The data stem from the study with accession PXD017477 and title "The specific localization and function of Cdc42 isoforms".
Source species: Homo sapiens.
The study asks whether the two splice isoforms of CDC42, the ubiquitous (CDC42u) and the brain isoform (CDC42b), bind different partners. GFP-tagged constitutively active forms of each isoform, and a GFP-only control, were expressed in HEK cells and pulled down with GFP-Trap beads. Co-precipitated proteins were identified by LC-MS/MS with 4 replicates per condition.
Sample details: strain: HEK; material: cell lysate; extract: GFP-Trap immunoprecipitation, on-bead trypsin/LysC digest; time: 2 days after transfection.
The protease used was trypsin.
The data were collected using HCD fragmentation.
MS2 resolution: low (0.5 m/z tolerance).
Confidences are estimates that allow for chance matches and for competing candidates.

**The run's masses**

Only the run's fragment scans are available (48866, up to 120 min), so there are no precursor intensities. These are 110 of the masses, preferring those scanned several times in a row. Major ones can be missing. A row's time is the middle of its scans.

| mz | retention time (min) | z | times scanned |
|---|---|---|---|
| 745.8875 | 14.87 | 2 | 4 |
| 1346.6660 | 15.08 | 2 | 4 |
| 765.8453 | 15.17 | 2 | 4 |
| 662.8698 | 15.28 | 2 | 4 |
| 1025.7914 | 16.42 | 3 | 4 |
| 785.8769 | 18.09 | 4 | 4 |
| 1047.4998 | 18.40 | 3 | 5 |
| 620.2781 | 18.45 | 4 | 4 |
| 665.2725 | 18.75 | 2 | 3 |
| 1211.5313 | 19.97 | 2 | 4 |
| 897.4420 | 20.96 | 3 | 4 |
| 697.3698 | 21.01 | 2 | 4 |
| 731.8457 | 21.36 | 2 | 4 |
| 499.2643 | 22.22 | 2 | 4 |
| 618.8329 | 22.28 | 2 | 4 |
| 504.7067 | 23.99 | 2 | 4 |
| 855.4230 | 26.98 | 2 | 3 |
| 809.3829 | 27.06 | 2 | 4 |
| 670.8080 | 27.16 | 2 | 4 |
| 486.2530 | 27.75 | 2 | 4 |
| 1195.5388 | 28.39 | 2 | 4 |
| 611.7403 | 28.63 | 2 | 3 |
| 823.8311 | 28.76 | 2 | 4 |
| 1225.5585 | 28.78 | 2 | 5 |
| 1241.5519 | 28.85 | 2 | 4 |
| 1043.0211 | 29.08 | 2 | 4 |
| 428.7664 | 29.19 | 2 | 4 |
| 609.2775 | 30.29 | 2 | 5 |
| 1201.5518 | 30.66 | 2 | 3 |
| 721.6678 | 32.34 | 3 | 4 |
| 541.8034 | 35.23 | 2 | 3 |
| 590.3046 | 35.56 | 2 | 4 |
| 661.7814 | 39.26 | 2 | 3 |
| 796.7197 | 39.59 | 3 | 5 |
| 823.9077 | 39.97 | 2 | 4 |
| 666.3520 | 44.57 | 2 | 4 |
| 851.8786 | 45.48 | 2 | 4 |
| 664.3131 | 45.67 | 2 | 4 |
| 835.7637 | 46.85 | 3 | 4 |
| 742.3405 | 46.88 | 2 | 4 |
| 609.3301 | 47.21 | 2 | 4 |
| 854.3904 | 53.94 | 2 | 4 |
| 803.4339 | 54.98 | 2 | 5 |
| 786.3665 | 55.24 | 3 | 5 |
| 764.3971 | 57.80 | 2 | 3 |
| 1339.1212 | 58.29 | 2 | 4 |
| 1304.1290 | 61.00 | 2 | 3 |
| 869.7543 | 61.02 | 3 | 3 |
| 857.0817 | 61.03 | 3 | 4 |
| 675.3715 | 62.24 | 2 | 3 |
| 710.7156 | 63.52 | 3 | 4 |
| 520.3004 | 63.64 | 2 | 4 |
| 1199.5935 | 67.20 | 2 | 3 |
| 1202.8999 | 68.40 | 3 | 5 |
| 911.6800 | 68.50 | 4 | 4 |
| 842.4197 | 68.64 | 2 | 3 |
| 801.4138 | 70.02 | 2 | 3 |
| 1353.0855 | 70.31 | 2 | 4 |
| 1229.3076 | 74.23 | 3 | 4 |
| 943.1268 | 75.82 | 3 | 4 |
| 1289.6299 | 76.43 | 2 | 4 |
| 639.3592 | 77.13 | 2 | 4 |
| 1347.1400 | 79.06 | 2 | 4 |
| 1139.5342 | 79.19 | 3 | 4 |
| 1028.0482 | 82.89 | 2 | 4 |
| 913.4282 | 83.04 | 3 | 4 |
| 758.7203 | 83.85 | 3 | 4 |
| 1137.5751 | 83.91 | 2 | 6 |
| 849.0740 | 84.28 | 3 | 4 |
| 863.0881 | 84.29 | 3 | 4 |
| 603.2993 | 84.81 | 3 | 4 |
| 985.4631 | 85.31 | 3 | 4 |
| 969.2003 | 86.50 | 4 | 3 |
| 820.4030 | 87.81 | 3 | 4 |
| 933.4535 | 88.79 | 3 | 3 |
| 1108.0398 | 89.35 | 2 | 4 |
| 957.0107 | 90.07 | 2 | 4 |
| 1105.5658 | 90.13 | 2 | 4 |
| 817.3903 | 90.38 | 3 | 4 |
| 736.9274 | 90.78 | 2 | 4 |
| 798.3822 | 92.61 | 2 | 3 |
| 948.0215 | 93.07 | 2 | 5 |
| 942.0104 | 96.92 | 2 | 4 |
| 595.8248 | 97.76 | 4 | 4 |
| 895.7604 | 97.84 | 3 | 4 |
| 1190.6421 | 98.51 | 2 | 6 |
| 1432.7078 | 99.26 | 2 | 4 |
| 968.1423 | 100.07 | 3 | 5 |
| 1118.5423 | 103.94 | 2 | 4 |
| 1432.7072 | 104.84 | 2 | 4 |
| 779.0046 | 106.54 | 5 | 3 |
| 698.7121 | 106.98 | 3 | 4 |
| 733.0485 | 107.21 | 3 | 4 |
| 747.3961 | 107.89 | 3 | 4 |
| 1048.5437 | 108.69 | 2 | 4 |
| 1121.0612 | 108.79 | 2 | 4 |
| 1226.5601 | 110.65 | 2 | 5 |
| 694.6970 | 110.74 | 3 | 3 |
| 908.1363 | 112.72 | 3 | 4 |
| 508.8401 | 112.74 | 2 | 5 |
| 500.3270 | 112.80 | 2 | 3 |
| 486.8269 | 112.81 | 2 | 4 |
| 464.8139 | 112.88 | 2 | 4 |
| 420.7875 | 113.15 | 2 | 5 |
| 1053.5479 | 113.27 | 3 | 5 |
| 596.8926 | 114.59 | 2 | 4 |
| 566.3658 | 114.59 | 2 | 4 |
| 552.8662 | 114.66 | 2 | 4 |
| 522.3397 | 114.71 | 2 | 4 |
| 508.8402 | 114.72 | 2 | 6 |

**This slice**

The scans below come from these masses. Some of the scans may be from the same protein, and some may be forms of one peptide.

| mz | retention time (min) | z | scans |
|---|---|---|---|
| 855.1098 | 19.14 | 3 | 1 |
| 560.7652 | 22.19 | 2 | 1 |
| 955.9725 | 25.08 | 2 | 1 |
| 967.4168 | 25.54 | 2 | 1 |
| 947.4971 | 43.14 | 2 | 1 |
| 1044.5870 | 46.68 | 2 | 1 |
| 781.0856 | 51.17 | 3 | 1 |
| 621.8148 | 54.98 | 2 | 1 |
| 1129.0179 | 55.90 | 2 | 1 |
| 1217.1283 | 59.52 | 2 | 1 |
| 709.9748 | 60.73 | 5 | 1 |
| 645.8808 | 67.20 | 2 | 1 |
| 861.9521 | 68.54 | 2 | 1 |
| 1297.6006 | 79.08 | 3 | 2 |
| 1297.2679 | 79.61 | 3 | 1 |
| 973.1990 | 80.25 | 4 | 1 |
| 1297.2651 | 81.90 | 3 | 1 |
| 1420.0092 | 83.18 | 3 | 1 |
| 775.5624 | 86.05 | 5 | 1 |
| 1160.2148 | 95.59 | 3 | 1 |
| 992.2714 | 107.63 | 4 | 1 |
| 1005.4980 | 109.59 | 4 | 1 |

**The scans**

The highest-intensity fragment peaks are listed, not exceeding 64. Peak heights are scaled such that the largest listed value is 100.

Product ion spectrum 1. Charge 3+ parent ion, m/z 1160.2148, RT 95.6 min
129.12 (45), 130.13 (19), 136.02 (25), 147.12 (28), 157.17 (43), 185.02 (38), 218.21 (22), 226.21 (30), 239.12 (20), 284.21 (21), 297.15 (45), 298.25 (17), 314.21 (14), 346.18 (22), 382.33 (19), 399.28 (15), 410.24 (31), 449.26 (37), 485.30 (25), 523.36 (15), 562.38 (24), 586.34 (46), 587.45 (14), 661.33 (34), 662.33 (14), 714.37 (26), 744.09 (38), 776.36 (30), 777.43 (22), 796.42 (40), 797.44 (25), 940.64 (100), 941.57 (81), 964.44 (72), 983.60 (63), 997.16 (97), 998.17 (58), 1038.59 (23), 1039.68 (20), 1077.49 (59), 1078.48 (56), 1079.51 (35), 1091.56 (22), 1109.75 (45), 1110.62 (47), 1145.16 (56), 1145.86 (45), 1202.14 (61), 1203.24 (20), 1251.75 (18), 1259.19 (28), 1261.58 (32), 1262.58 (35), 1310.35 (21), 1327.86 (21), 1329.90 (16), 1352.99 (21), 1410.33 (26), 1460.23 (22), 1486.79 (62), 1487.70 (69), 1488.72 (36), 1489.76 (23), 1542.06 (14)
Marked peaks:
| m/z | ion |
|---|---|
| 147.12 | y1 |
| 218.21 | y2 |
| 346.18 | y3 |
| 449.26 | y4 |
| 562.38 | y5 |
| 661.33 | y6 |
| 185.02 | b2 |
| 284.21 | b3 |
| 399.28 | b4 |
| 1110.62 | b20²⁺ |
| 1145.86 | b21²⁺ |
| 1259.19 | b23²⁺ |
| 129.12 | y1-H2O |
| 157.17 | a2 |
| 662.33 | y6 13C |
Peptide: AIVDCGFEHPSEVQHECIPQAILGM[+15.9949]D[-18.0106]VLCQAK - speculative
Source protein: Spliceosome RNA helicase DDX39B (DDX39B, Q13838) (or a close relative), if the peptide is right

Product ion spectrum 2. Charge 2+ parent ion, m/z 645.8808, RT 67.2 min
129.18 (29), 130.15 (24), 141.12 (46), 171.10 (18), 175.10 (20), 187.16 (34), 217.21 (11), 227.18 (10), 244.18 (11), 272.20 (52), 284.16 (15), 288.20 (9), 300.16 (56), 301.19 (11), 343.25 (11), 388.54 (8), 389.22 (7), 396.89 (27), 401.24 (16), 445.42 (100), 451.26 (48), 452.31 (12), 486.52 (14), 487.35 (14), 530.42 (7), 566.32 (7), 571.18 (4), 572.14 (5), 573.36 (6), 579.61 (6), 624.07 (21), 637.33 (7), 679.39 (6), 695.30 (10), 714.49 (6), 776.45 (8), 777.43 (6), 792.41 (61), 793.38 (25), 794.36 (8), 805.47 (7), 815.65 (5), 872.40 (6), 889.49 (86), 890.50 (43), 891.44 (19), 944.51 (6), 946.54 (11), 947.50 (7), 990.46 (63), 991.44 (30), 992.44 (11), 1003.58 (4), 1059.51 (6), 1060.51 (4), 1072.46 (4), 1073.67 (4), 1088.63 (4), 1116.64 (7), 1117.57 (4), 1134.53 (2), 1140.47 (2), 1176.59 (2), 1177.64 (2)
Marked peaks:
| m/z | ion |
|---|---|
| 175.10 | y1 |
| 288.20 | y2 |
| 401.24 | y3 |
| 572.14 | y5 |
| 776.45 | b7 |
| 1003.58 | b9 |
| 1116.64 | b10 |
| 872.40 | b8-H2O |
| 1088.63 | a10 |
| 1117.57 | b10 13C |
Peptide: KTFKDVGNLLR - tentative
Source protein: Structural maintenance of chromosomes protein 4 (SMC4, Q9NTJ3), if the peptide is right

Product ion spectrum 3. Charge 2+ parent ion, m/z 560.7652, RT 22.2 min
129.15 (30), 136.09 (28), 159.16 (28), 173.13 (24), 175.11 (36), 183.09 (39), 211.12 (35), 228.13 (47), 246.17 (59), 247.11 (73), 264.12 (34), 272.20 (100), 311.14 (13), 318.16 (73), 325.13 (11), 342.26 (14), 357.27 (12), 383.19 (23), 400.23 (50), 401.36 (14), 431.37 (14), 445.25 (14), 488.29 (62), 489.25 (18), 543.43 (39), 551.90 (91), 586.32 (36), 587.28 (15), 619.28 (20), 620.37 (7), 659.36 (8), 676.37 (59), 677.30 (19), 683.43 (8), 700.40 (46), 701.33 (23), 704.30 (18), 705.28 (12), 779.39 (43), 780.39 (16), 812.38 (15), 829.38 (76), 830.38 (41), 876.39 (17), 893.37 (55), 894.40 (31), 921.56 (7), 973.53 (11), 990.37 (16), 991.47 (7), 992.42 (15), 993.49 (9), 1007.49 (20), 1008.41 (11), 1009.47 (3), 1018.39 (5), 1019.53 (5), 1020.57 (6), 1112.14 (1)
Marked peaks:
| m/z | ion |
|---|---|
| 318.16 | y4 |
| 431.37 | y5 |
| 488.29 | y6 |
| 619.28 | y7 |
| 676.37 | y8 |
| 779.39 | y9 |
| 893.37 | y10 |
| 1007.49 | y11 |
| 228.13 | b2 |
| 342.26 | b3 |
| 445.25 | b4 |
| 129.15 | y1-H2O |
| 659.36 | y8-NH3 |
| 876.39 | y10-NH3 |
| 990.37 | y11-NH3 |
| 211.12 | b2-NH3 |
| 325.13 | b3-NH3 |
| 551.90 | parent-H2O²⁺ |
| 489.25 | y6 13C |
| 620.37 | y7 13C |
| 677.30 | y8 13C |
| 780.39 | y9 13C |
| 894.40 | y10 13C |
| 991.47 | y11-NH3 13C |
| 1008.41 | y11 13C |
Peptide: LNNCGMGIGGGK - good
Source protein: Ran GTPase-activating protein 1 (RANGAP1, P46060)

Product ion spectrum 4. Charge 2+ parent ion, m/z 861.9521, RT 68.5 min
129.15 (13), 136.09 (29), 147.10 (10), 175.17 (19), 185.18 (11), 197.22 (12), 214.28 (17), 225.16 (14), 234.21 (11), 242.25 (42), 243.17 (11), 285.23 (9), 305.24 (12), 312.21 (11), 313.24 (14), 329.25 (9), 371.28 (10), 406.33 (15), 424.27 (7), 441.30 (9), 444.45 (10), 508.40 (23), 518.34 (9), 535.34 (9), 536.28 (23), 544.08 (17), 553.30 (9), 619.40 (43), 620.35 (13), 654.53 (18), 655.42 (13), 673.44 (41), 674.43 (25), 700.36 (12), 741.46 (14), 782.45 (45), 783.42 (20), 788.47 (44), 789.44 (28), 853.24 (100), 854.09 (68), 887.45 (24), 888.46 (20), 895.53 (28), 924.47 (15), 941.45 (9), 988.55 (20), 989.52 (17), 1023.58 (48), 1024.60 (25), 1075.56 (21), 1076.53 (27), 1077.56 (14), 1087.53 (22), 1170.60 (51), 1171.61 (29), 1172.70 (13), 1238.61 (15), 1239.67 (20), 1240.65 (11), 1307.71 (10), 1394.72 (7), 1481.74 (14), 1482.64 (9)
Marked peaks:
| m/z | ion |
|---|---|
| 175.17 | y1 |
| 619.40 | y5 |
| 782.45 | y6 |
| 895.53 | y7 |
| 1023.58 | y8 |
| 1170.60 | y9 |
| 1307.71 | y10 |
| 654.53 | y10²⁺ |
| 1394.72 | y11 |
| 1481.74 | y12 |
| 741.46 | y12²⁺ |
| 242.25 | b2 |
| 329.25 | b3 |
| 553.30 | b5 |
| 700.36 | b6 |
| 941.45 | b8 |
| 225.16 | b2-NH3 |
| 312.21 | b3-NH3 |
| 535.34 | b5-H2O |
| 536.28 | b5-NH3 |
| 924.47 | b8-NH3 |
| 1087.53 | b9-NH3 |
| 214.28 | a2 |
| 1076.53 | a9 |
| 853.24 | parent-H2O²⁺ |
| 136.09 | Y immonium |
| 620.35 | y5 13C |
| 783.42 | y6 13C |
| 1024.60 | y8 13C |
| 1171.61 | y9 13C |
| 1482.64 | y12 13C |
Peptide: QLSSHFQIYPFSLR - firm
Source protein: Ethanolaminephosphotransferase 1 (SELENOI, Q9C0D9)

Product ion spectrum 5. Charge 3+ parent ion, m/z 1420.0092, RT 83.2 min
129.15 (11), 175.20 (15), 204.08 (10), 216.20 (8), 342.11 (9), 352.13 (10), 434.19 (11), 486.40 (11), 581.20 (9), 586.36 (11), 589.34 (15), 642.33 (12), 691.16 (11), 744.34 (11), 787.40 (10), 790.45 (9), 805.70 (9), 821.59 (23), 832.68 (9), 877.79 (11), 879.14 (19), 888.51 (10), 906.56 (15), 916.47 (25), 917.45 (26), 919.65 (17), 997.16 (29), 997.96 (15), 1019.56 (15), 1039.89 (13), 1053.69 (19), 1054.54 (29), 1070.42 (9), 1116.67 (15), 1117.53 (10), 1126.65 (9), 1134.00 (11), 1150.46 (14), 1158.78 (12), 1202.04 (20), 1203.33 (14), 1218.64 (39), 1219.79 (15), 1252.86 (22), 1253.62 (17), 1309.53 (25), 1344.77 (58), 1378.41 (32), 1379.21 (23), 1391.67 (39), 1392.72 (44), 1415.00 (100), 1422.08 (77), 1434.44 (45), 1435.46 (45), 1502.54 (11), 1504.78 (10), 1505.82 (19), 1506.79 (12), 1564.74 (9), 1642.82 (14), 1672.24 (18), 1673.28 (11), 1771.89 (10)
Marked peaks:
| m/z | ion |
|---|---|
| 175.20 | y1 |
| 434.19 | y3 |
| 691.16 | y5 |
| 790.45 | y6 |
| 1019.56 | y9 |
| 1150.46 | y10 |
| 1391.67 | y13 |
| 1134.00 | y23²⁺ |
| 1202.04 | y24²⁺ |
| 1252.86 | y25²⁺ |
| 1309.53 | y26²⁺ |
| 1672.24 | y32²⁺ |
| 486.40 | b4 |
| 787.40 | b7 |
| 916.47 | b8 |
| 1504.78 | b13 |
| 821.59 | b14²⁺ |
| 997.16 | b17²⁺ |
| 1053.69 | b18²⁺ |
| 1218.64 | b22²⁺ |
| 1434.44 | b27²⁺ |
| 1126.65 | b10-H2O |
| 589.34 | a5 |
| 888.51 | a8 |
| 1116.67 | b20-H2O²⁺ or a10 |
Peptide: IDRTMIGEPMNFVHLTHIGSGEMGAGDGLAMTGAVQEQMR - good
Source protein: CDC42 small effector protein 1 (CDC42SE1, Q9NRR8)

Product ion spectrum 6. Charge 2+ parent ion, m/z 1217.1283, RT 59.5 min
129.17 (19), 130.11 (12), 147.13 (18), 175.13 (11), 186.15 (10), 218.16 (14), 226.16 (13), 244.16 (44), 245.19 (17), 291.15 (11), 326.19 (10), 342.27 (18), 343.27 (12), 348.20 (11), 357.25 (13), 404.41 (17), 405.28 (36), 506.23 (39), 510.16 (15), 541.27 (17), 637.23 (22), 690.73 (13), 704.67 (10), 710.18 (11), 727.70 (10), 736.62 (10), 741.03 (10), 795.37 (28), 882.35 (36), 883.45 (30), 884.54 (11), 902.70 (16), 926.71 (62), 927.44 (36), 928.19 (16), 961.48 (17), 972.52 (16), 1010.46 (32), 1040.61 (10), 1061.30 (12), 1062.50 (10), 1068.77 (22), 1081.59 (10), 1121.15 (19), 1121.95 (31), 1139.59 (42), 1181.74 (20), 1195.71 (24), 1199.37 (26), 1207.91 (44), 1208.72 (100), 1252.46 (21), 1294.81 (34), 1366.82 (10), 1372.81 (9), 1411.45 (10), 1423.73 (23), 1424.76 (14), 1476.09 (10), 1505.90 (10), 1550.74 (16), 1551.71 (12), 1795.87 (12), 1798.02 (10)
Marked peaks:
| m/z | ion |
|---|---|
| 147.13 | y1 |
| 291.15 | y3 |
| 348.20 | y4 |
| 405.28 | y5 |
| 506.23 | y6 |
| 637.23 | y7 |
| 795.37 | y9 |
| 882.35 | y10 |
| 1010.46 | y11 |
| 1139.59 | y12 |
| 1252.46 | y13 |
| 1550.74 | y16 |
| 541.27 | b4 |
| 1068.77 | b9 |
| 1181.74 | b10 |
| 1294.81 | b11 |
| 1423.73 | b12 |
| 129.17 | y1-H2O |
| 326.19 | b2-NH3 |
| 1040.61 | a9 |
| 1207.91 | parent-H2O²⁺ |
| 1424.76 | b12 13C |
| 1551.71 | y16 13C |
Peptide: WRVVTLQGQIIEQSGTMTGGGSK - firm
Source protein: Structural maintenance of chromosomes protein 4 (SMC4, Q9NTJ3)

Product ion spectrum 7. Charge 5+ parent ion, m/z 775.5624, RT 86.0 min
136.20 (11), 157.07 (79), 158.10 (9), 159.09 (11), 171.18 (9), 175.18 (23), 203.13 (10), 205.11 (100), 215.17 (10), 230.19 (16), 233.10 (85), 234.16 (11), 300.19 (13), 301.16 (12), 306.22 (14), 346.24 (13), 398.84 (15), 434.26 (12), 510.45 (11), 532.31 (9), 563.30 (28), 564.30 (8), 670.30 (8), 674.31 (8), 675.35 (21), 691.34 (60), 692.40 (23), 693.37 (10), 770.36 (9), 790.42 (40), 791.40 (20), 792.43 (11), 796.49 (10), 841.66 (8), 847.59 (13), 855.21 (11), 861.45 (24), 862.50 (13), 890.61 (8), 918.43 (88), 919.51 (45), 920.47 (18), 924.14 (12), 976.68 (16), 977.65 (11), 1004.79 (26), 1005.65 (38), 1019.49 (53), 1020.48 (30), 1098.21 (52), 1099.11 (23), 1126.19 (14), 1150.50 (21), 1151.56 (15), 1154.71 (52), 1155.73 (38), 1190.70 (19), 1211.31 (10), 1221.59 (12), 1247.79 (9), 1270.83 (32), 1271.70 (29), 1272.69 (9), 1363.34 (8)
Compared with scan 5, the neutral mass is about 384.23 Da lighter. The peaks in common include that scan's y1, y3, y5, y6, y9 and y10. Moved by the same mass: scan 5's b8 to 532.31 (b5 here).
Marked peaks:
| m/z | ion |
|---|---|
| 175.18 | y1 |
| 306.22 | y2 |
| 434.26 | y3 |
| 563.30 | y4 |
| 691.34 | y5 |
| 790.42 | y6 |
| 861.45 | y7 |
| 918.43 | y8 |
| 1019.49 | y9 |
| 510.45 | y9²⁺ |
| 1150.50 | y10 |
| 1221.59 | y11 |
| 976.68 | y19²⁺ |
| 233.10 | b2 |
| 346.24 | b3 |
| 532.31 | b5 |
| 1270.83 | b25²⁺ |
| 847.59 | b25³⁺ |
| 157.07 | y1-H2O |
| 674.31 | y5-NH3 |
| 215.17 | b2-H2O |
| 205.11 | a2 |
| 564.30 | y4 13C |
| 692.40 | y5 13C |
| 791.40 | y6 13C |
| 862.50 | y7 13C |
| 919.51 | y8 13C |
| 1020.48 | y9 13C |
| 1151.56 | y10 13C |
Peptide: TMIGEPMNFVHLTHIGSGEMGAGDGLAMTGAVQEQMR - firm
Source protein: CDC42 small effector protein 1 (CDC42SE1, Q9NRR8)

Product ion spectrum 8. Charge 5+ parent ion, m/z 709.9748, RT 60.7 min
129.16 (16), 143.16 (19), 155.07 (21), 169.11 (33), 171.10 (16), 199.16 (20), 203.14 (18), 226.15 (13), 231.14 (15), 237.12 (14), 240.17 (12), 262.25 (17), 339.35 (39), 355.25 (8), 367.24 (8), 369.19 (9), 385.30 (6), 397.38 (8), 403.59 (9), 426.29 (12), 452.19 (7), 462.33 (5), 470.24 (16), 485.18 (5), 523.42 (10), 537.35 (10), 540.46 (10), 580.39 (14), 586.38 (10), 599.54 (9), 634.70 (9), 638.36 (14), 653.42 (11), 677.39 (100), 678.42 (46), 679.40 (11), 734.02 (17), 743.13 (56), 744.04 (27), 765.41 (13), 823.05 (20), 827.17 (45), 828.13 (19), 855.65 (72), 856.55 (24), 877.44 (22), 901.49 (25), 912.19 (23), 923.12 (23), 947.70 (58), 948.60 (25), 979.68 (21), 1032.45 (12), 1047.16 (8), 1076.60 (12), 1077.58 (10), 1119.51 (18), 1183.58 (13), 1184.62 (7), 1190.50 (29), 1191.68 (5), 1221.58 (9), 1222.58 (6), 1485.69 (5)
Marked peaks:
| m/z | ion |
|---|---|
| 426.29 | y4 |
| 523.42 | y5 |
| 580.39 | y6 |
| 677.39 | y7 |
| 339.35 | y7²⁺ |
| 1183.58 | y13 |
| 827.17 | y18²⁺ |
| 143.16 | b3²⁺ |
| 540.46 | b6 |
| 397.38 | b9²⁺ |
| 599.54 | b13²⁺ |
| 743.13 | b16²⁺ |
| 855.65 | b18²⁺ |
| 912.19 | b19²⁺ |
| 947.70 | b20²⁺ |
| 1221.58 | b26-H2O²⁺ |
| 765.41 | a9 |
| 678.42 | y7 13C |
| 1184.62 | y13 13C |
Peptide: ARGAPSPGVLGPHASEPQLAPPACTPAAPAVPGPPGPR - good
Source protein: Serine/threonine-protein kinase PAK 4 (PAK4, O96013)

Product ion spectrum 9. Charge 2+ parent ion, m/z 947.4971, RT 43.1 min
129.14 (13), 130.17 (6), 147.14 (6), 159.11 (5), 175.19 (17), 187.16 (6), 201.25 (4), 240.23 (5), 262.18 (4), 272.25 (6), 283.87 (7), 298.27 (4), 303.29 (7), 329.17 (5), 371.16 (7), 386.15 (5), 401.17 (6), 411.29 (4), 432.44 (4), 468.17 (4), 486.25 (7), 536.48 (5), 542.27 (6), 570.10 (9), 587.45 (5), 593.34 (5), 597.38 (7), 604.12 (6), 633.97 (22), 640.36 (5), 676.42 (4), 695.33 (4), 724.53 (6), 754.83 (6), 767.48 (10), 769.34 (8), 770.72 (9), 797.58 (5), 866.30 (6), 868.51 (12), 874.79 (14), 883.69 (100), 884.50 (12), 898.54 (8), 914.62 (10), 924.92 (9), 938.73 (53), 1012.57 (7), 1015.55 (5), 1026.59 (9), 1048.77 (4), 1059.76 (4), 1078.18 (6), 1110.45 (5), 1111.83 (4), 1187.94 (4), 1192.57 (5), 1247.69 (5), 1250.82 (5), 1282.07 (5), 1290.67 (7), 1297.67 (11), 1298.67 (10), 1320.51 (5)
Marked peaks:
| m/z | ion |
|---|---|
| 147.14 | y1 |
| 303.29 | y2 |
| 597.38 | y4 |
| 868.51 | y7 |
| 633.97 | y10²⁺ |
| 371.16 | b4 |
| 1026.59 | b10 |
| 1297.67 | b13 |
| 874.79 | b16²⁺ |
| 129.14 | y1-H2O |
| 767.48 | b8-NH3 |
| 938.73 | parent-H2O²⁺ |
| 1298.67 | b13 13C |
Peptide: GIISAADRLEAAEMYRK - firm
Source protein: Uridine 5'-monophosphate synthase (UMPS, P11172)

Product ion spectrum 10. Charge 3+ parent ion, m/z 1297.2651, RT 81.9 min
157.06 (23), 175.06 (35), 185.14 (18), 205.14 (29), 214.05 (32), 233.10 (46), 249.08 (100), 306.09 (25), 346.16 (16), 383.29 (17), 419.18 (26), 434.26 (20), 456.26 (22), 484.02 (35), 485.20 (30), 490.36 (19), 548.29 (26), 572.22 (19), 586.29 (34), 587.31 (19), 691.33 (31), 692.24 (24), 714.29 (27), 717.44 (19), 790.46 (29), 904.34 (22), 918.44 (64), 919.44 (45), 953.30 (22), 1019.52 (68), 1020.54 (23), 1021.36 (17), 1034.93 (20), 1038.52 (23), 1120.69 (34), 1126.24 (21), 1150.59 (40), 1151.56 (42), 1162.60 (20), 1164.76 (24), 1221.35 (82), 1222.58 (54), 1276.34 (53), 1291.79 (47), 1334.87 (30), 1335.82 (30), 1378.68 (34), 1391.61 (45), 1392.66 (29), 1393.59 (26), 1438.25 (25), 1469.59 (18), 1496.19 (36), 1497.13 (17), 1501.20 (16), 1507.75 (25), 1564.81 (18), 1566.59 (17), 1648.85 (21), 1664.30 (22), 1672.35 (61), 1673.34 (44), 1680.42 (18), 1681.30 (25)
Against scan 7, the neutral mass is about 16.00 Da heavier. Shared peaks include that scan's y1, y2, y3, y5, y6, y8, y9 and y10. Moved by the same mass: scan 7's b2 to 249.08, b5 to 548.29.
Marked peaks:
| m/z | ion |
|---|---|
| 175.06 | y1 |
| 306.09 | y2 |
| 434.26 | y3 |
| 691.33 | y5 |
| 346.16 | y5²⁺ |
| 790.46 | y6 |
| 918.44 | y8 |
| 1019.52 | y9 |
| 1150.59 | y10 |
| 1391.61 | y13 |
| 1501.20 | y29²⁺ |
| 249.08 | b2 |
| 419.18 | b4 |
| 548.29 | b5 |
| 1034.93 | b19²⁺ |
| 1664.30 | b33²⁺ |
| 157.06 | y1-H2O |
| 1469.59 | b13-H2O |
| 919.44 | y8 13C |
| 1020.54 | y9 13C |
| 1392.66 | y13 13C |
Peptide: TM(+15.99)IGEPMNFVHLTHIGSGEMGAGDGLAMTGAVQEQMR - tentative; alternatively TMIGEPMNFVHLTHIGSGEM(+15.99)GAGDGLAMTGAVQEQMR - speculative; alternatively TMIGEPM(+15.99)NFVHLTHIGSGEMGAGDGLAMTGAVQEQMR - speculative
Positional isomers that this scan does not fully resolve.
Source protein: CDC42 small effector protein 1 (CDC42SE1, Q9NRR8)

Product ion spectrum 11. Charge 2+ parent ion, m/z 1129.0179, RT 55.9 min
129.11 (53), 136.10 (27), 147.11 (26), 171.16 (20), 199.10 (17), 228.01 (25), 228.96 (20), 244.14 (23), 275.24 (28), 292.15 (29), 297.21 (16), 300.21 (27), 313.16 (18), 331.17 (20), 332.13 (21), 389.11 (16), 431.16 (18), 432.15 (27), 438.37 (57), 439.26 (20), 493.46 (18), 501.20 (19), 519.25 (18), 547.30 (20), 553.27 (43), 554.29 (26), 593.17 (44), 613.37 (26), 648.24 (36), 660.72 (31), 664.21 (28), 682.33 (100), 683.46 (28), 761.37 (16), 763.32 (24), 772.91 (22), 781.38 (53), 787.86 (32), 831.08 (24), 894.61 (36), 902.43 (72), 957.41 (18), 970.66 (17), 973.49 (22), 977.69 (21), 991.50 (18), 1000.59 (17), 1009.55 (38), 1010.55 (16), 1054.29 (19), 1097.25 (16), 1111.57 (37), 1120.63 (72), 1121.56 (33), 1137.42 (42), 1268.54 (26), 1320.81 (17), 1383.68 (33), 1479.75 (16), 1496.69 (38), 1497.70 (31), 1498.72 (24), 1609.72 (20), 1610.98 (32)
Marked peaks: nothing assigned
Peptide: unidentified

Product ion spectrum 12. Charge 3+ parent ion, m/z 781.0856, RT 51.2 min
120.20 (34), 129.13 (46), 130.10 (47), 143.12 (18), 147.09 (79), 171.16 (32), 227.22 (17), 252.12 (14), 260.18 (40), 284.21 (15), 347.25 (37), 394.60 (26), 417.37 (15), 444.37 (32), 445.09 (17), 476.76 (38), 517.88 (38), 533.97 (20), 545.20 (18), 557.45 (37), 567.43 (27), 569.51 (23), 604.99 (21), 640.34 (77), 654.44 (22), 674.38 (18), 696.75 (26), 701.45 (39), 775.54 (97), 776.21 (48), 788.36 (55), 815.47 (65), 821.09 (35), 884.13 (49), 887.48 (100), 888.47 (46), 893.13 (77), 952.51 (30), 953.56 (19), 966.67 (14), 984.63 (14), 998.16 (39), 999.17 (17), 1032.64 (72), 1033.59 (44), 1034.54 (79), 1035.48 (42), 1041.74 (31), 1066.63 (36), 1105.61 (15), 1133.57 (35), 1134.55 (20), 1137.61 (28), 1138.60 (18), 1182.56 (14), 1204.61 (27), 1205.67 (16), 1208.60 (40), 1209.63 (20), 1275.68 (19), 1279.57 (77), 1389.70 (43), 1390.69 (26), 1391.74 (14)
Marked peaks:
| m/z | ion |
|---|---|
| 147.09 | y1 |
| 260.18 | y2 |
| 347.25 | y3 |
| 557.45 | y5 |
| 701.45 | y7 |
| 815.47 | y8 |
| 952.51 | y9 |
| 476.76 | y9²⁺ |
| 1066.63 | y10 |
| 533.97 | y10²⁺ |
| 1137.61 | y11 |
| 569.51 | y11²⁺ |
| 1208.60 | y12 |
| 604.99 | y12²⁺ |
| 654.44 | y13²⁺ |
| 417.37 | b3 |
| 545.20 | b4 |
| 674.38 | b5 |
| 788.36 | b6 |
| 394.60 | b6²⁺ |
| 887.48 | b7 |
| 444.37 | b7²⁺ |
| 1034.54 | b8 |
| 517.88 | b8²⁺ |
| 1133.57 | b9 |
| 567.43 | b9²⁺ |
| 1204.61 | b10 |
| 1275.68 | b11 |
| 1389.70 | b12 |
| 821.09 | b14²⁺ |
| 893.13 | b16²⁺ |
| 998.16 | b18²⁺ |
| 1041.74 | b19²⁺ |
| 884.13 | b16-H2O²⁺ |
| 1032.64 | b19-H2O²⁺ |
| 1105.61 | a9 |
| 129.13 | a1 or y1-H2O |
| 120.20 | F immonium |
| 888.47 | b7 13C |
| 953.56 | y9 13C |
| 1035.48 | b8 13C |
| 1134.55 | b9 13C |
| 1138.60 | y11 13C |
| 1205.67 | b10 13C |
| 1209.63 | y12 13C |
| 1390.69 | b12 13C |
Peptide: RFIQENVFVAANHNGSPLSIK - firm
Source protein: Uridine 5'-monophosphate synthase (UMPS, P11172)

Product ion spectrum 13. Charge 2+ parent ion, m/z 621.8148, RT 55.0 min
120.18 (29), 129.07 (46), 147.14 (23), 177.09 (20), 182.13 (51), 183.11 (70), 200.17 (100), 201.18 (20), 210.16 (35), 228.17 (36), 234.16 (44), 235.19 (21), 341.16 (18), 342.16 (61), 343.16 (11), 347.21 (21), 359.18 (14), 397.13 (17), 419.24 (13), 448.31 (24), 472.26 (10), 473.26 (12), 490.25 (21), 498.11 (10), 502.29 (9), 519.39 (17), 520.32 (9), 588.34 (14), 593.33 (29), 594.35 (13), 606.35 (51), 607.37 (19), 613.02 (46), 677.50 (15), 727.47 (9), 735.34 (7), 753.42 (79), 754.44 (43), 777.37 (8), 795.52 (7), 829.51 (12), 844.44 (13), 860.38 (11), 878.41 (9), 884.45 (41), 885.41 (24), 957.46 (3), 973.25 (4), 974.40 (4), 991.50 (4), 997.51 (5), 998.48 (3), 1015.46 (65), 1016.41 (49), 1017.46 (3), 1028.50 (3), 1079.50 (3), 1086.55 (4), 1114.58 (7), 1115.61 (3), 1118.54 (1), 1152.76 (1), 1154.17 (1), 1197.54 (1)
Marked peaks:
| m/z | ion |
|---|---|
| 147.14 | y1 |
| 234.16 | y2 |
| 347.21 | y3 |
| 448.31 | y4 |
| 519.39 | y5 |
| 606.35 | y6 |
| 753.42 | y7 |
| 884.45 | y8 |
| 1015.46 | y9 |
| 1114.58 | y10 |
| 228.17 | b2 |
| 359.18 | b3 |
| 490.25 | b4 |
| 795.52 | b7 |
| 129.07 | y1-H2O |
| 502.29 | y5-NH3 |
| 588.34 | y6-H2O |
| 735.34 | y7-H2O |
| 997.51 | y9-H2O |
| 210.16 | b2-H2O |
| 341.16 | b3-H2O |
| 342.16 | b3-NH3 |
| 472.26 | b4-H2O |
| 473.26 | b4-NH3 |
| 777.37 | b7-H2O |
| 878.41 | b8-H2O |
| 991.50 | b9-H2O |
| 1079.50 | b10-NH3 |
| 200.17 | a2 |
| 613.02 | parent-H2O²⁺ |
| 120.18 | F immonium |
| 607.37 | y6 13C |
| 754.44 | y7 13C |
| 885.41 | y8 13C |
| 1016.41 | y9 13C |
| 1115.61 | y10 13C |
Peptide: QVMMFSATLSK - firm
Source protein: Spliceosome RNA helicase DDX39B (DDX39B, Q13838)

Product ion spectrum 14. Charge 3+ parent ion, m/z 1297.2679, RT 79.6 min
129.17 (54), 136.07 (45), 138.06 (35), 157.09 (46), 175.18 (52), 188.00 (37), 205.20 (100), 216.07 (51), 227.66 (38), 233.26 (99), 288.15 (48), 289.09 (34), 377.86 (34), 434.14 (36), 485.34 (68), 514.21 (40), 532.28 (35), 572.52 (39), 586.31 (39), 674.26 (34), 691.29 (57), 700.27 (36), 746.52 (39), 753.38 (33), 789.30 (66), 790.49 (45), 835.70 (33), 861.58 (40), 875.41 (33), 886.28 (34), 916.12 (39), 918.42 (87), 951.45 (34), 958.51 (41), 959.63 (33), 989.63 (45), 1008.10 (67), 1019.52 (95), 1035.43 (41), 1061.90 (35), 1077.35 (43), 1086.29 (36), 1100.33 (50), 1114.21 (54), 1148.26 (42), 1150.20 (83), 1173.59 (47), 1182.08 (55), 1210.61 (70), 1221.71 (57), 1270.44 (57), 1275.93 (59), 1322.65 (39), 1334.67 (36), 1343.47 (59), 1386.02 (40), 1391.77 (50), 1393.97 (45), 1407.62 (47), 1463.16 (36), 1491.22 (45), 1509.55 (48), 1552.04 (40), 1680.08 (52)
Compared with scan 7, the neutral mass is about 16.01 Da heavier. Shared peaks include scan 7's b5, y1, y3, y5, y7, y8, y9 and y11.
Marked peaks:
| m/z | ion |
|---|---|
| 175.18 | y1 |
| 434.14 | y3 |
| 691.29 | y5 |
| 861.58 | y7 |
| 918.42 | y8 |
| 1019.52 | y9 |
| 1221.71 | y11 |
| 1334.67 | y12 |
| 1391.77 | y13 |
| 1386.02 | y27²⁺ |
| 1680.08 | y32²⁺ |
| 233.26 | b2 |
| 532.28 | b5 |
| 1100.33 | b20²⁺ |
| 157.09 | y1-H2O |
| 288.15 | y2-H2O |
| 205.20 | a2 |
Peptide: TMIGEPMNFVHLTHIGSGEM(+15.99)GAGDGLAMTGAVQEQMR - tentative; alternatively TMIGEPM(+15.99)NFVHLTHIGSGEMGAGDGLAMTGAVQEQMR - speculative
Positional isomers that this scan does not fully resolve.
Source protein: CDC42 small effector protein 1 (CDC42SE1, Q9NRR8)

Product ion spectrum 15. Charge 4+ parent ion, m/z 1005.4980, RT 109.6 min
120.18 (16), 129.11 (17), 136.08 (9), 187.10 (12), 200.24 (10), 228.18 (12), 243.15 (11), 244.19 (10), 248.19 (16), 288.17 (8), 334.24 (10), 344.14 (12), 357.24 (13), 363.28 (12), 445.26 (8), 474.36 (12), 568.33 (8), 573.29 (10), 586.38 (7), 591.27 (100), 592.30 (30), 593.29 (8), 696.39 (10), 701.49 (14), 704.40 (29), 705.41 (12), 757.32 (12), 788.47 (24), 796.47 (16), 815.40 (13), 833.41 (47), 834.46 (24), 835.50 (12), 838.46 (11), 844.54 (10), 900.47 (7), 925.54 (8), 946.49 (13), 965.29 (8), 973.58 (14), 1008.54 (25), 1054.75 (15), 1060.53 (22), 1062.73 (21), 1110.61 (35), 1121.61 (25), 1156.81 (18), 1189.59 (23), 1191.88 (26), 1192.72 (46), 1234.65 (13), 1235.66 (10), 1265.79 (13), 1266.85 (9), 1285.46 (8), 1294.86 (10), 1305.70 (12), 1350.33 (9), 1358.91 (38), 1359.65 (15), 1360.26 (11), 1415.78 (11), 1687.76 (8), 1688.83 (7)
Marked peaks:
| m/z | ion |
|---|---|
| 248.19 | y2 |
| 363.28 | y3 |
| 591.27 | y5 |
| 704.40 | y6 |
| 833.41 | y7 |
| 946.49 | y8 |
| 1060.53 | y9 |
| 1189.59 | y10 |
| 228.18 | b2 |
| 474.36 | b4 |
| 701.49 | b7 |
| 788.47 | b8 |
| 1687.76 | b16 |
| 844.54 | b16²⁺ |
| 1054.75 | b19²⁺ |
| 1156.81 | b21²⁺ |
| 1265.79 | b23²⁺ |
| 1358.91 | b25²⁺ |
| 1062.73 | b29³⁺ |
| 129.11 | y1-H2O |
| 573.29 | y5-H2O |
| 357.24 | b3-H2O |
| 200.24 | a2 |
| 815.40 | y7-H2O or y21³⁺ |
| 120.18 | F immonium |
| 136.08 | Y immonium |
| 592.30 | y5 13C |
| 705.41 | y6 13C |
| 834.46 | y7 13C |
Peptide: KVFVGGLSPDTSEEQIKEYFGAFGEIENIELPMDTK selected as M+1 - good
Source protein: Heterogeneous nuclear ribonucleoprotein D-like (HNRNPDL, O14979)

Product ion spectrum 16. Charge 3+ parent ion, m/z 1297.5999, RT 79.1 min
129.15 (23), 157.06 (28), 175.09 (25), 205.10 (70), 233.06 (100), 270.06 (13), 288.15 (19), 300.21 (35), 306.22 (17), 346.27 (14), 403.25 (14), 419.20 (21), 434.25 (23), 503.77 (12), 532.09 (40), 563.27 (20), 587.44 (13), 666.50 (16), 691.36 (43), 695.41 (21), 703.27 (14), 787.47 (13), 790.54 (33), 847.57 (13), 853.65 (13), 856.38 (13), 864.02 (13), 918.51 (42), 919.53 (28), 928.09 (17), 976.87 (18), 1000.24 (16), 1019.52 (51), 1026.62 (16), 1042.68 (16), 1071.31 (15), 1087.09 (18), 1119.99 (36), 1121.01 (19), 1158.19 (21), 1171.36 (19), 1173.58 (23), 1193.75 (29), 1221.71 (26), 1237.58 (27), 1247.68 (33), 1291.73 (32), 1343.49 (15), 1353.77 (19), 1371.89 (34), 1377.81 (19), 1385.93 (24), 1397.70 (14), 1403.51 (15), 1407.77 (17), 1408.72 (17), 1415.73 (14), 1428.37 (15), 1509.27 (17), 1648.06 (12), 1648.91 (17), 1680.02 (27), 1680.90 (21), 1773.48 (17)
Marked peaks:
| m/z | ion |
|---|---|
| 175.09 | y1 |
| 306.22 | y2 |
| 434.25 | y3 |
| 563.27 | y4 |
| 691.36 | y5 |
| 918.51 | y8 |
| 1019.52 | y9 |
| 1237.58 | y11 |
| 1407.77 | y13 |
| 1385.93 | y27²⁺ |
| 1680.02 | y32²⁺ |
| 233.06 | b2 |
| 403.25 | b4 |
| 532.09 | b5 |
| 1026.62 | b19²⁺ |
| 847.57 | b25³⁺ |
| 157.06 | y1-H2O |
| 288.15 | y2-H2O |
| 856.38 | b8-H2O |
| 205.10 | a2 |
| 346.27 | b3 or y5²⁺ |
| 790.54 | y6 or y15²⁺ |
| 919.53 | y8 13C |
| 1408.72 | y13 13C |
Peptide: TMIGEPMNFVHLTHIGSGEMGAGDGLAM(+15.99)TGAVQEQMR selected as M+1 - fair; alternatively TMIGEPMNFVHLTHIGSGEM(+15.99)GAGDGLAMTGAVQEQMR selected as M+1 - speculative
Positional isomers that this scan does not fully resolve.
Source protein: CDC42 small effector protein 1 (CDC42SE1, Q9NRR8)

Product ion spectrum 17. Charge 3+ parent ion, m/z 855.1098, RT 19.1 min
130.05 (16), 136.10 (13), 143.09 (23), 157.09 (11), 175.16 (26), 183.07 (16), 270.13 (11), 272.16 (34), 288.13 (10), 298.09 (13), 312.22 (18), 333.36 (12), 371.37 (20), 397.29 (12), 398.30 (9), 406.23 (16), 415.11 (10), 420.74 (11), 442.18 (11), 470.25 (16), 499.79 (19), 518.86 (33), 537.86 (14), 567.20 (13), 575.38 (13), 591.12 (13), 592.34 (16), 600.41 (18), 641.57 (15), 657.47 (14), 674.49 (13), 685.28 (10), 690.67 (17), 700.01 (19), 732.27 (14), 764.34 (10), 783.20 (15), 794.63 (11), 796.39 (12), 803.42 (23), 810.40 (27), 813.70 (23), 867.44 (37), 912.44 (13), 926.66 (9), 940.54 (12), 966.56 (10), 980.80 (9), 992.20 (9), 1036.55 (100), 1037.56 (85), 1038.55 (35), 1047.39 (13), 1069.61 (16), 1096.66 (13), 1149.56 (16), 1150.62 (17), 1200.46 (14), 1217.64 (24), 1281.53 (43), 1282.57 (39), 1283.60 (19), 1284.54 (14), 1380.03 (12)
Marked peaks:
| m/z | ion |
|---|---|
| 175.16 | y1 |
| 312.22 | y2 |
| 810.40 | y6 |
| 1036.55 | y8 |
| 518.86 | y8²⁺ |
| 1149.56 | y9 |
| 575.38 | y9²⁺ |
| 926.66 | y16²⁺ |
| 143.09 | b2 |
| 272.16 | b3 |
| 371.37 | b4 |
| 470.25 | b5 |
| 499.79 | b10²⁺ |
| 1069.61 | b11 |
| 764.34 | b15²⁺ |
| 674.49 | y11-H2O²⁺ |
| 157.09 | y1-H2O or y2²⁺ |
Peptide: AAEVVKNTNAAEESLPEIQKEHR - firm
Source protein: Structural maintenance of chromosomes protein 4 (SMC4, Q9NTJ3)

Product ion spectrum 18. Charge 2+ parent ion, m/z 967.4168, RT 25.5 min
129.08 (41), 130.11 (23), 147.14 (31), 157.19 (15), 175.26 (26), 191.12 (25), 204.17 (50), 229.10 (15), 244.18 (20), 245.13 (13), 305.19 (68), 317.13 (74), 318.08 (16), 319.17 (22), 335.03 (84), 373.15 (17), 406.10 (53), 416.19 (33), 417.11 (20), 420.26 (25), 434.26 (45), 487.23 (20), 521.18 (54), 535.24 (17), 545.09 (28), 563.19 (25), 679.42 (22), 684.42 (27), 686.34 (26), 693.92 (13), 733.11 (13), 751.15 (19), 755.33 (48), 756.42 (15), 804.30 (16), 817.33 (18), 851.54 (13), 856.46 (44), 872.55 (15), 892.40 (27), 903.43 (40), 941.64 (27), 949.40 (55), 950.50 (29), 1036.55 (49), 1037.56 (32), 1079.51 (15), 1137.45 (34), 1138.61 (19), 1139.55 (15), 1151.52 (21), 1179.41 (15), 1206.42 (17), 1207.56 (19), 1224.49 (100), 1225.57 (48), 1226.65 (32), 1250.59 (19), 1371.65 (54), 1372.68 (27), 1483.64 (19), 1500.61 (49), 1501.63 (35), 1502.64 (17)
Marked peaks:
| m/z | ion |
|---|---|
| 147.14 | y1 |
| 204.17 | y2 |
| 305.19 | y3 |
| 420.26 | y4 |
| 521.18 | y5 |
| 684.42 | y6 |
| 755.33 | y7 |
| 892.40 | y8 |
| 949.40 | y9 |
| 1036.55 | y10 |
| 1137.45 | y11 |
| 1224.49 | y12 |
| 1371.65 | y13 |
| 686.34 | y13²⁺ |
| 1500.61 | y14 |
| 751.15 | y14²⁺ |
| 872.55 | y17²⁺ |
| 191.12 | b2 |
| 335.03 | b4 |
| 434.26 | b5 |
| 563.19 | b6 |
| 1179.41 | b12 |
| 1250.59 | b13 |
| 129.08 | y1-H2O |
| 1206.42 | y12-H2O |
| 1207.56 | y12-NH3 |
| 1483.64 | y14-NH3 |
| 317.13 | b4-H2O |
| 416.19 | b5-H2O |
| 545.09 | b6-H2O |
| 406.10 | a5 |
| 535.24 | a6 |
| 756.42 | y7 13C |
| 950.50 | y9 13C |
| 1037.56 | y10 13C |
| 1138.61 | y11 13C |
| 1225.57 | y12 13C |
| 1372.68 | y13 13C |
| 1501.63 | y14 13C |
Peptide: SCSGVEFSTSGHAYTDTGK - good
Source protein: Non-selective voltage-gated ion channel VDAC3 (VDAC3, Q9Y277)

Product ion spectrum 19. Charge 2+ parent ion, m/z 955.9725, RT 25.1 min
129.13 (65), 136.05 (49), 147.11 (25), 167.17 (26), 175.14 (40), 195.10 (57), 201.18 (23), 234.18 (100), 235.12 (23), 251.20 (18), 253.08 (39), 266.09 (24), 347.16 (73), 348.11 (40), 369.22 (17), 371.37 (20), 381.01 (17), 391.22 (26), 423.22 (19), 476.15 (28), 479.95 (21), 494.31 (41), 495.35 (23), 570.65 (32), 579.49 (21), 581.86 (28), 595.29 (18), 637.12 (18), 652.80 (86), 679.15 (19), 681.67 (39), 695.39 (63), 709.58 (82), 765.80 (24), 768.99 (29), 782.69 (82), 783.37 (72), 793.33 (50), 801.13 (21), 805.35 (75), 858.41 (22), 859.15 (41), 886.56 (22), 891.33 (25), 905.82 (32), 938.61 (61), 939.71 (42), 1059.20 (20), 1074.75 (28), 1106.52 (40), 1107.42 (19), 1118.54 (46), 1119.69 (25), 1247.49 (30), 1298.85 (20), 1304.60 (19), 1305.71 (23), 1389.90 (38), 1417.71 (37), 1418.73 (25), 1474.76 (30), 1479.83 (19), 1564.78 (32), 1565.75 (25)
Marked peaks:
| m/z | ion |
|---|---|
| 147.11 | y1 |
| 234.18 | y2 |
| 347.16 | y3 |
| 494.31 | y4 |
| 793.33 | y7 |
| 1106.52 | y10 |
| 1474.76 | y13 |
| 859.15 | y16²⁺ |
| 195.10 | b2 |
| 266.09 | b3 |
| 805.35 | b8 |
| 1118.54 | b11 |
| 1247.49 | b12 |
| 1304.60 | b13 |
| 652.80 | b13²⁺ |
| 1417.71 | b14 |
| 709.58 | b14²⁺ |
| 1564.78 | b15 |
| 129.13 | y1-H2O |
| 167.17 | a2 |
| 1107.42 | y10 13C |
| 1119.69 | b11 13C |
| 1418.73 | b14 13C |
| 1565.75 | b15 13C |
Peptide: GHAGNPRDPTDEGIFISK - firm
Source protein: Protein scribble homolog (SCRIB, Q14160)

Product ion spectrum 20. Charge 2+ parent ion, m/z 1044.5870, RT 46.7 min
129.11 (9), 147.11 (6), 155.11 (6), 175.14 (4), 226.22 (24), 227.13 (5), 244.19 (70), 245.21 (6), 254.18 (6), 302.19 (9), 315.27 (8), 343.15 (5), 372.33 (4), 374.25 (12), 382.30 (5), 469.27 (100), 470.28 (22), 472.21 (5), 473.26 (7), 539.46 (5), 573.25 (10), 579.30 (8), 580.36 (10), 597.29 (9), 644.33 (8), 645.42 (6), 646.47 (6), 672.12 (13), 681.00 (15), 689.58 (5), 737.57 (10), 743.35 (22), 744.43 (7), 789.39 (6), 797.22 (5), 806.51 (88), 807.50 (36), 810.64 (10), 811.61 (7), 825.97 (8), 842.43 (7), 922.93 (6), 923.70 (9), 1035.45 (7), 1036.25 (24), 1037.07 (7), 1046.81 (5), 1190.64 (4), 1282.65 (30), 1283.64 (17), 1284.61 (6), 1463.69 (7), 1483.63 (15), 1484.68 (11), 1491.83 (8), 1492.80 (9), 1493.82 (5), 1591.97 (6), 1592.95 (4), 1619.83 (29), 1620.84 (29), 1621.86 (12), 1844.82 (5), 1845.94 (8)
Marked peaks:
| m/z | ion |
|---|---|
| 147.11 | y1 |
| 244.19 | y2 |
| 315.27 | y3 |
| 372.33 | y4 |
| 469.27 | y5 |
| 597.29 | y6 |
| 1282.65 | y13 |
| 254.18 | b2 |
| 382.30 | b3 |
| 806.51 | b7 |
| 539.46 | b10²⁺ |
| 1190.64 | b11 |
| 646.47 | b12²⁺ |
| 1491.83 | b14 |
| 1619.83 | b15 |
| 810.64 | b15²⁺ |
| 579.30 | y6-H2O |
| 580.36 | y6-NH3 |
| 789.39 | b7-NH3 |
| 681.00 | b13-H2O²⁺ |
| 737.57 | b14-H2O²⁺ |
| 129.11 | a1 or y1-H2O |
| 226.22 | a2 or y2-H2O |
| 470.28 | y5 13C |
| 807.50 | b7 13C |
| 1283.64 | y13 13C |
| 1492.80 | b14 13C |
| 1620.84 | b15 13C |
Peptide: RPKPLVDPACITSIQPGAPK - good
Source protein: Serine/threonine-protein kinase PAK 4 (PAK4, O96013)

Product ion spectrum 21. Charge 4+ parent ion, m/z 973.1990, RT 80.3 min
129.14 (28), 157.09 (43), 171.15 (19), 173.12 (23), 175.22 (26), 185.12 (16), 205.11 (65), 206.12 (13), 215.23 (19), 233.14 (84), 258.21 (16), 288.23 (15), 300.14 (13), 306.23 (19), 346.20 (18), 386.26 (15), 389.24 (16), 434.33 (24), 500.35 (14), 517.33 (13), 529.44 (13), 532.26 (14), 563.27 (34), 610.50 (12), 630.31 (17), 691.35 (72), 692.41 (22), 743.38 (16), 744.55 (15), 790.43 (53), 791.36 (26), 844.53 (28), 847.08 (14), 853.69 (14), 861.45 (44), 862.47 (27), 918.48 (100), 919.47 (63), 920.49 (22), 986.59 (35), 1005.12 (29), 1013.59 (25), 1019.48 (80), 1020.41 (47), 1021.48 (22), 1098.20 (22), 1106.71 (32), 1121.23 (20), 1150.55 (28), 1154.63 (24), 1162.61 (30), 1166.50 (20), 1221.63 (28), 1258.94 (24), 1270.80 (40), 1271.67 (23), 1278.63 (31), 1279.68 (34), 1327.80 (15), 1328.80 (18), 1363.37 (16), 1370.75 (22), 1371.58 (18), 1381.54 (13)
Compared with scan 7, the neutral mass is about 15.99 Da heavier. Recurring here: scan 7's y4, y5, y6, y7, y8, y9, y10 and y11. Shifted by that mass, divided by the ion's charge: scan 7's b25²⁺ to 1278.63.
Marked peaks:
| m/z | ion |
|---|---|
| 175.22 | y1 |
| 306.23 | y2 |
| 434.33 | y3 |
| 563.27 | y4 |
| 691.35 | y5 |
| 790.43 | y6 |
| 861.45 | y7 |
| 918.48 | y8 |
| 1019.48 | y9 |
| 1150.55 | y10 |
| 1221.63 | y11 |
| 1005.12 | y20²⁺ |
| 233.14 | b2 |
| 346.20 | b3 |
| 532.26 | b5 |
| 1278.63 | b25²⁺ |
| 1370.75 | b27²⁺ |
| 157.09 | y1-H2O |
| 288.23 | y2-H2O |
| 205.11 | a2 |
| 692.41 | y5 13C |
| 791.36 | y6 13C |
| 862.47 | y7 13C |
| 919.47 | y8 13C |
| 1020.41 | y9 13C |
Peptide: TMIGEPM(+15.99)NFVHLTHIGSGEMGAGDGLAMTGAVQEQMR - tentative; alternatively TMIGEPMNFVHLTHIGSGEM(+15.99)GAGDGLAMTGAVQEQMR - speculative
Positional isomers that this scan does not fully resolve.
Source protein: CDC42 small effector protein 1 (CDC42SE1, Q9NRR8)

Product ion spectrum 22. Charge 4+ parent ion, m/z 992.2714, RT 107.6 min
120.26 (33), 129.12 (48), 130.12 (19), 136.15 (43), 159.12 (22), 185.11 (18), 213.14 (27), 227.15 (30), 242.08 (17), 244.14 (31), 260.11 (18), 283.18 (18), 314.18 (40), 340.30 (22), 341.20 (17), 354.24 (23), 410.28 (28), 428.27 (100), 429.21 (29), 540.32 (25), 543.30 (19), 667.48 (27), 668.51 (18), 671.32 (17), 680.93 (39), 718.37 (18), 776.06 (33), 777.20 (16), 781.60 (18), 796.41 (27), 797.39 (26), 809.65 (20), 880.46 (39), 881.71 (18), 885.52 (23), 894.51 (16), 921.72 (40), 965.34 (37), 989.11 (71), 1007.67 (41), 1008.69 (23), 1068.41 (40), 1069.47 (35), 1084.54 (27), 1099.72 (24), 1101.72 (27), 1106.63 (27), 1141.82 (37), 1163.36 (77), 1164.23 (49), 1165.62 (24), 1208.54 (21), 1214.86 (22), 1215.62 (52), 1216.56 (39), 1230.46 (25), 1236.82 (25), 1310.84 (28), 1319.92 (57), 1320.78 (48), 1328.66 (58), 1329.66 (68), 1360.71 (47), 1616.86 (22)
Marked peaks:
| m/z | ion |
|---|---|
| 244.14 | y2 |
| 428.27 | y4 |
| 543.30 | y5 |
| 671.32 | y6 |
| 885.52 | y8 |
| 1099.72 | y10 |
| 1616.86 | y15 |
| 921.72 | y17²⁺ |
| 965.34 | y18²⁺ |
| 1163.36 | y22²⁺ |
| 776.06 | y22³⁺ |
| 809.65 | y23³⁺ |
| 1319.92 | y25²⁺ |
| 880.46 | y25³⁺ |
| 1068.41 | b9 |
| 1215.62 | b10 |
| 1328.66 | b11 |
| 129.12 | y1-H2O |
| 227.15 | y2-NH3 |
| 314.18 | y3-NH3 |
| 410.28 | y4-H2O |
| 1310.84 | y25-H2O²⁺ |
| 136.15 | Y immonium |
| 159.12 | W immonium |
| 429.21 | y4 13C |
| 1216.56 | b10 13C |
Peptide: KVLYGYWSAFIPDTPELGSPQSVSLMTLTLKDPSPK - good
Source protein: HEAT repeat-containing protein 6 (HEATR6, Q6AI08)

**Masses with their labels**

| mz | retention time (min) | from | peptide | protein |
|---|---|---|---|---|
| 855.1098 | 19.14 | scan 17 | AAEVVKNTNAAEESLPEIQKEHR | SMC4 |
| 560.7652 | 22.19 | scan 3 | LNNCGMGIGGGK | RANGAP1 |
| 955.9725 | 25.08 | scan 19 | GHAGNPRDPTDEGIFISK | SCRIB |
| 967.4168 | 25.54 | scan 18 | SCSGVEFSTSGHAYTDTGK | VDAC3 |
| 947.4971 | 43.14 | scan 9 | GIISAADRLEAAEMYRK | UMPS |
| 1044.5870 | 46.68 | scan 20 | RPKPLVDPACITSIQPGAPK | PAK4 |
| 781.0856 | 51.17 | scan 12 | RFIQENVFVAANHNGSPLSIK | UMPS |
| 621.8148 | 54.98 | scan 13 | QVMMFSATLSK | DDX39B |
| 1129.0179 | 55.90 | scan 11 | no label | - |
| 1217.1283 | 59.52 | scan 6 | WRVVTLQGQIIEQSGTMTGGGSK | SMC4 |
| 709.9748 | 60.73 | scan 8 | ARGAPSPGVLGPHASEPQLAPPACTPAAPAVPGPPGPR | PAK4 |
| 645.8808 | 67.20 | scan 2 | KTFKDVGNLLR (only a guess) | SMC4, if the peptide is right |
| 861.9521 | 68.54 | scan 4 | QLSSHFQIYPFSLR | SELENOI |
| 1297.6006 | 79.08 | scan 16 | TMIGEPMNFVHLTHIGSGEMGAGDGLAM(+15.99)TGAVQEQMR selected as M+1 (site uncertain) | CDC42SE1 |
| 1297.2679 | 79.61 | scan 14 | TMIGEPMNFVHLTHIGSGEM(+15.99)GAGDGLAMTGAVQEQMR (site uncertain) | CDC42SE1 |
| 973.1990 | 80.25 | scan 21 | TMIGEPM(+15.99)NFVHLTHIGSGEMGAGDGLAMTGAVQEQMR (site uncertain) | CDC42SE1 |
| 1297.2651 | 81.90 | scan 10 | TM(+15.99)IGEPMNFVHLTHIGSGEMGAGDGLAMTGAVQEQMR (site uncertain) | CDC42SE1 |
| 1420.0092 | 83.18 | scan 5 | IDRTMIGEPMNFVHLTHIGSGEMGAGDGLAMTGAVQEQMR | CDC42SE1 |
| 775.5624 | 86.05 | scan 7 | TMIGEPMNFVHLTHIGSGEMGAGDGLAMTGAVQEQMR | CDC42SE1 |
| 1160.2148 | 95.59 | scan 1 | AIVDCGFEHPSEVQHECIPQAILGM[+15.9949]D[-18.0106]VLCQAK (only a guess) | DDX39B (or a close relative), if the peptide is right |
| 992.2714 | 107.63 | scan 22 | KVLYGYWSAFIPDTPELGSPQSVSLMTLTLKDPSPK | HEATR6 |
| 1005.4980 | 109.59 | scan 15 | KVFVGGLSPDTSEEQIKEYFGAFGEIENIELPMDTK selected as M+1 | HNRNPDL |

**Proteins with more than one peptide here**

- Scans 5, 7, 10, 14, 16 and 21: 2 peptides of CDC42 small effector protein 1 (CDC42SE1, Q9NRR8). These scans cover residues 25-64 of its 79 residues.
- Scans 6 and 17: 2 peptides of Structural maintenance of chromosomes protein 4 (SMC4, Q9NTJ3). These scans cover residues 735-757 and 969-991 of its 1288 residues. Scan 2 may belong here too.
- Scans 8 and 20: 2 peptides of Serine/threonine-protein kinase PAK 4 (PAK4, O96013). These scans cover residues 49-68 and 253-290 of its 591 residues.
- Scans 9 and 12: 2 peptides of Uridine 5'-monophosphate synthase (UMPS, P11172). These scans cover residues 199-219 and 452-468 of its 480 residues.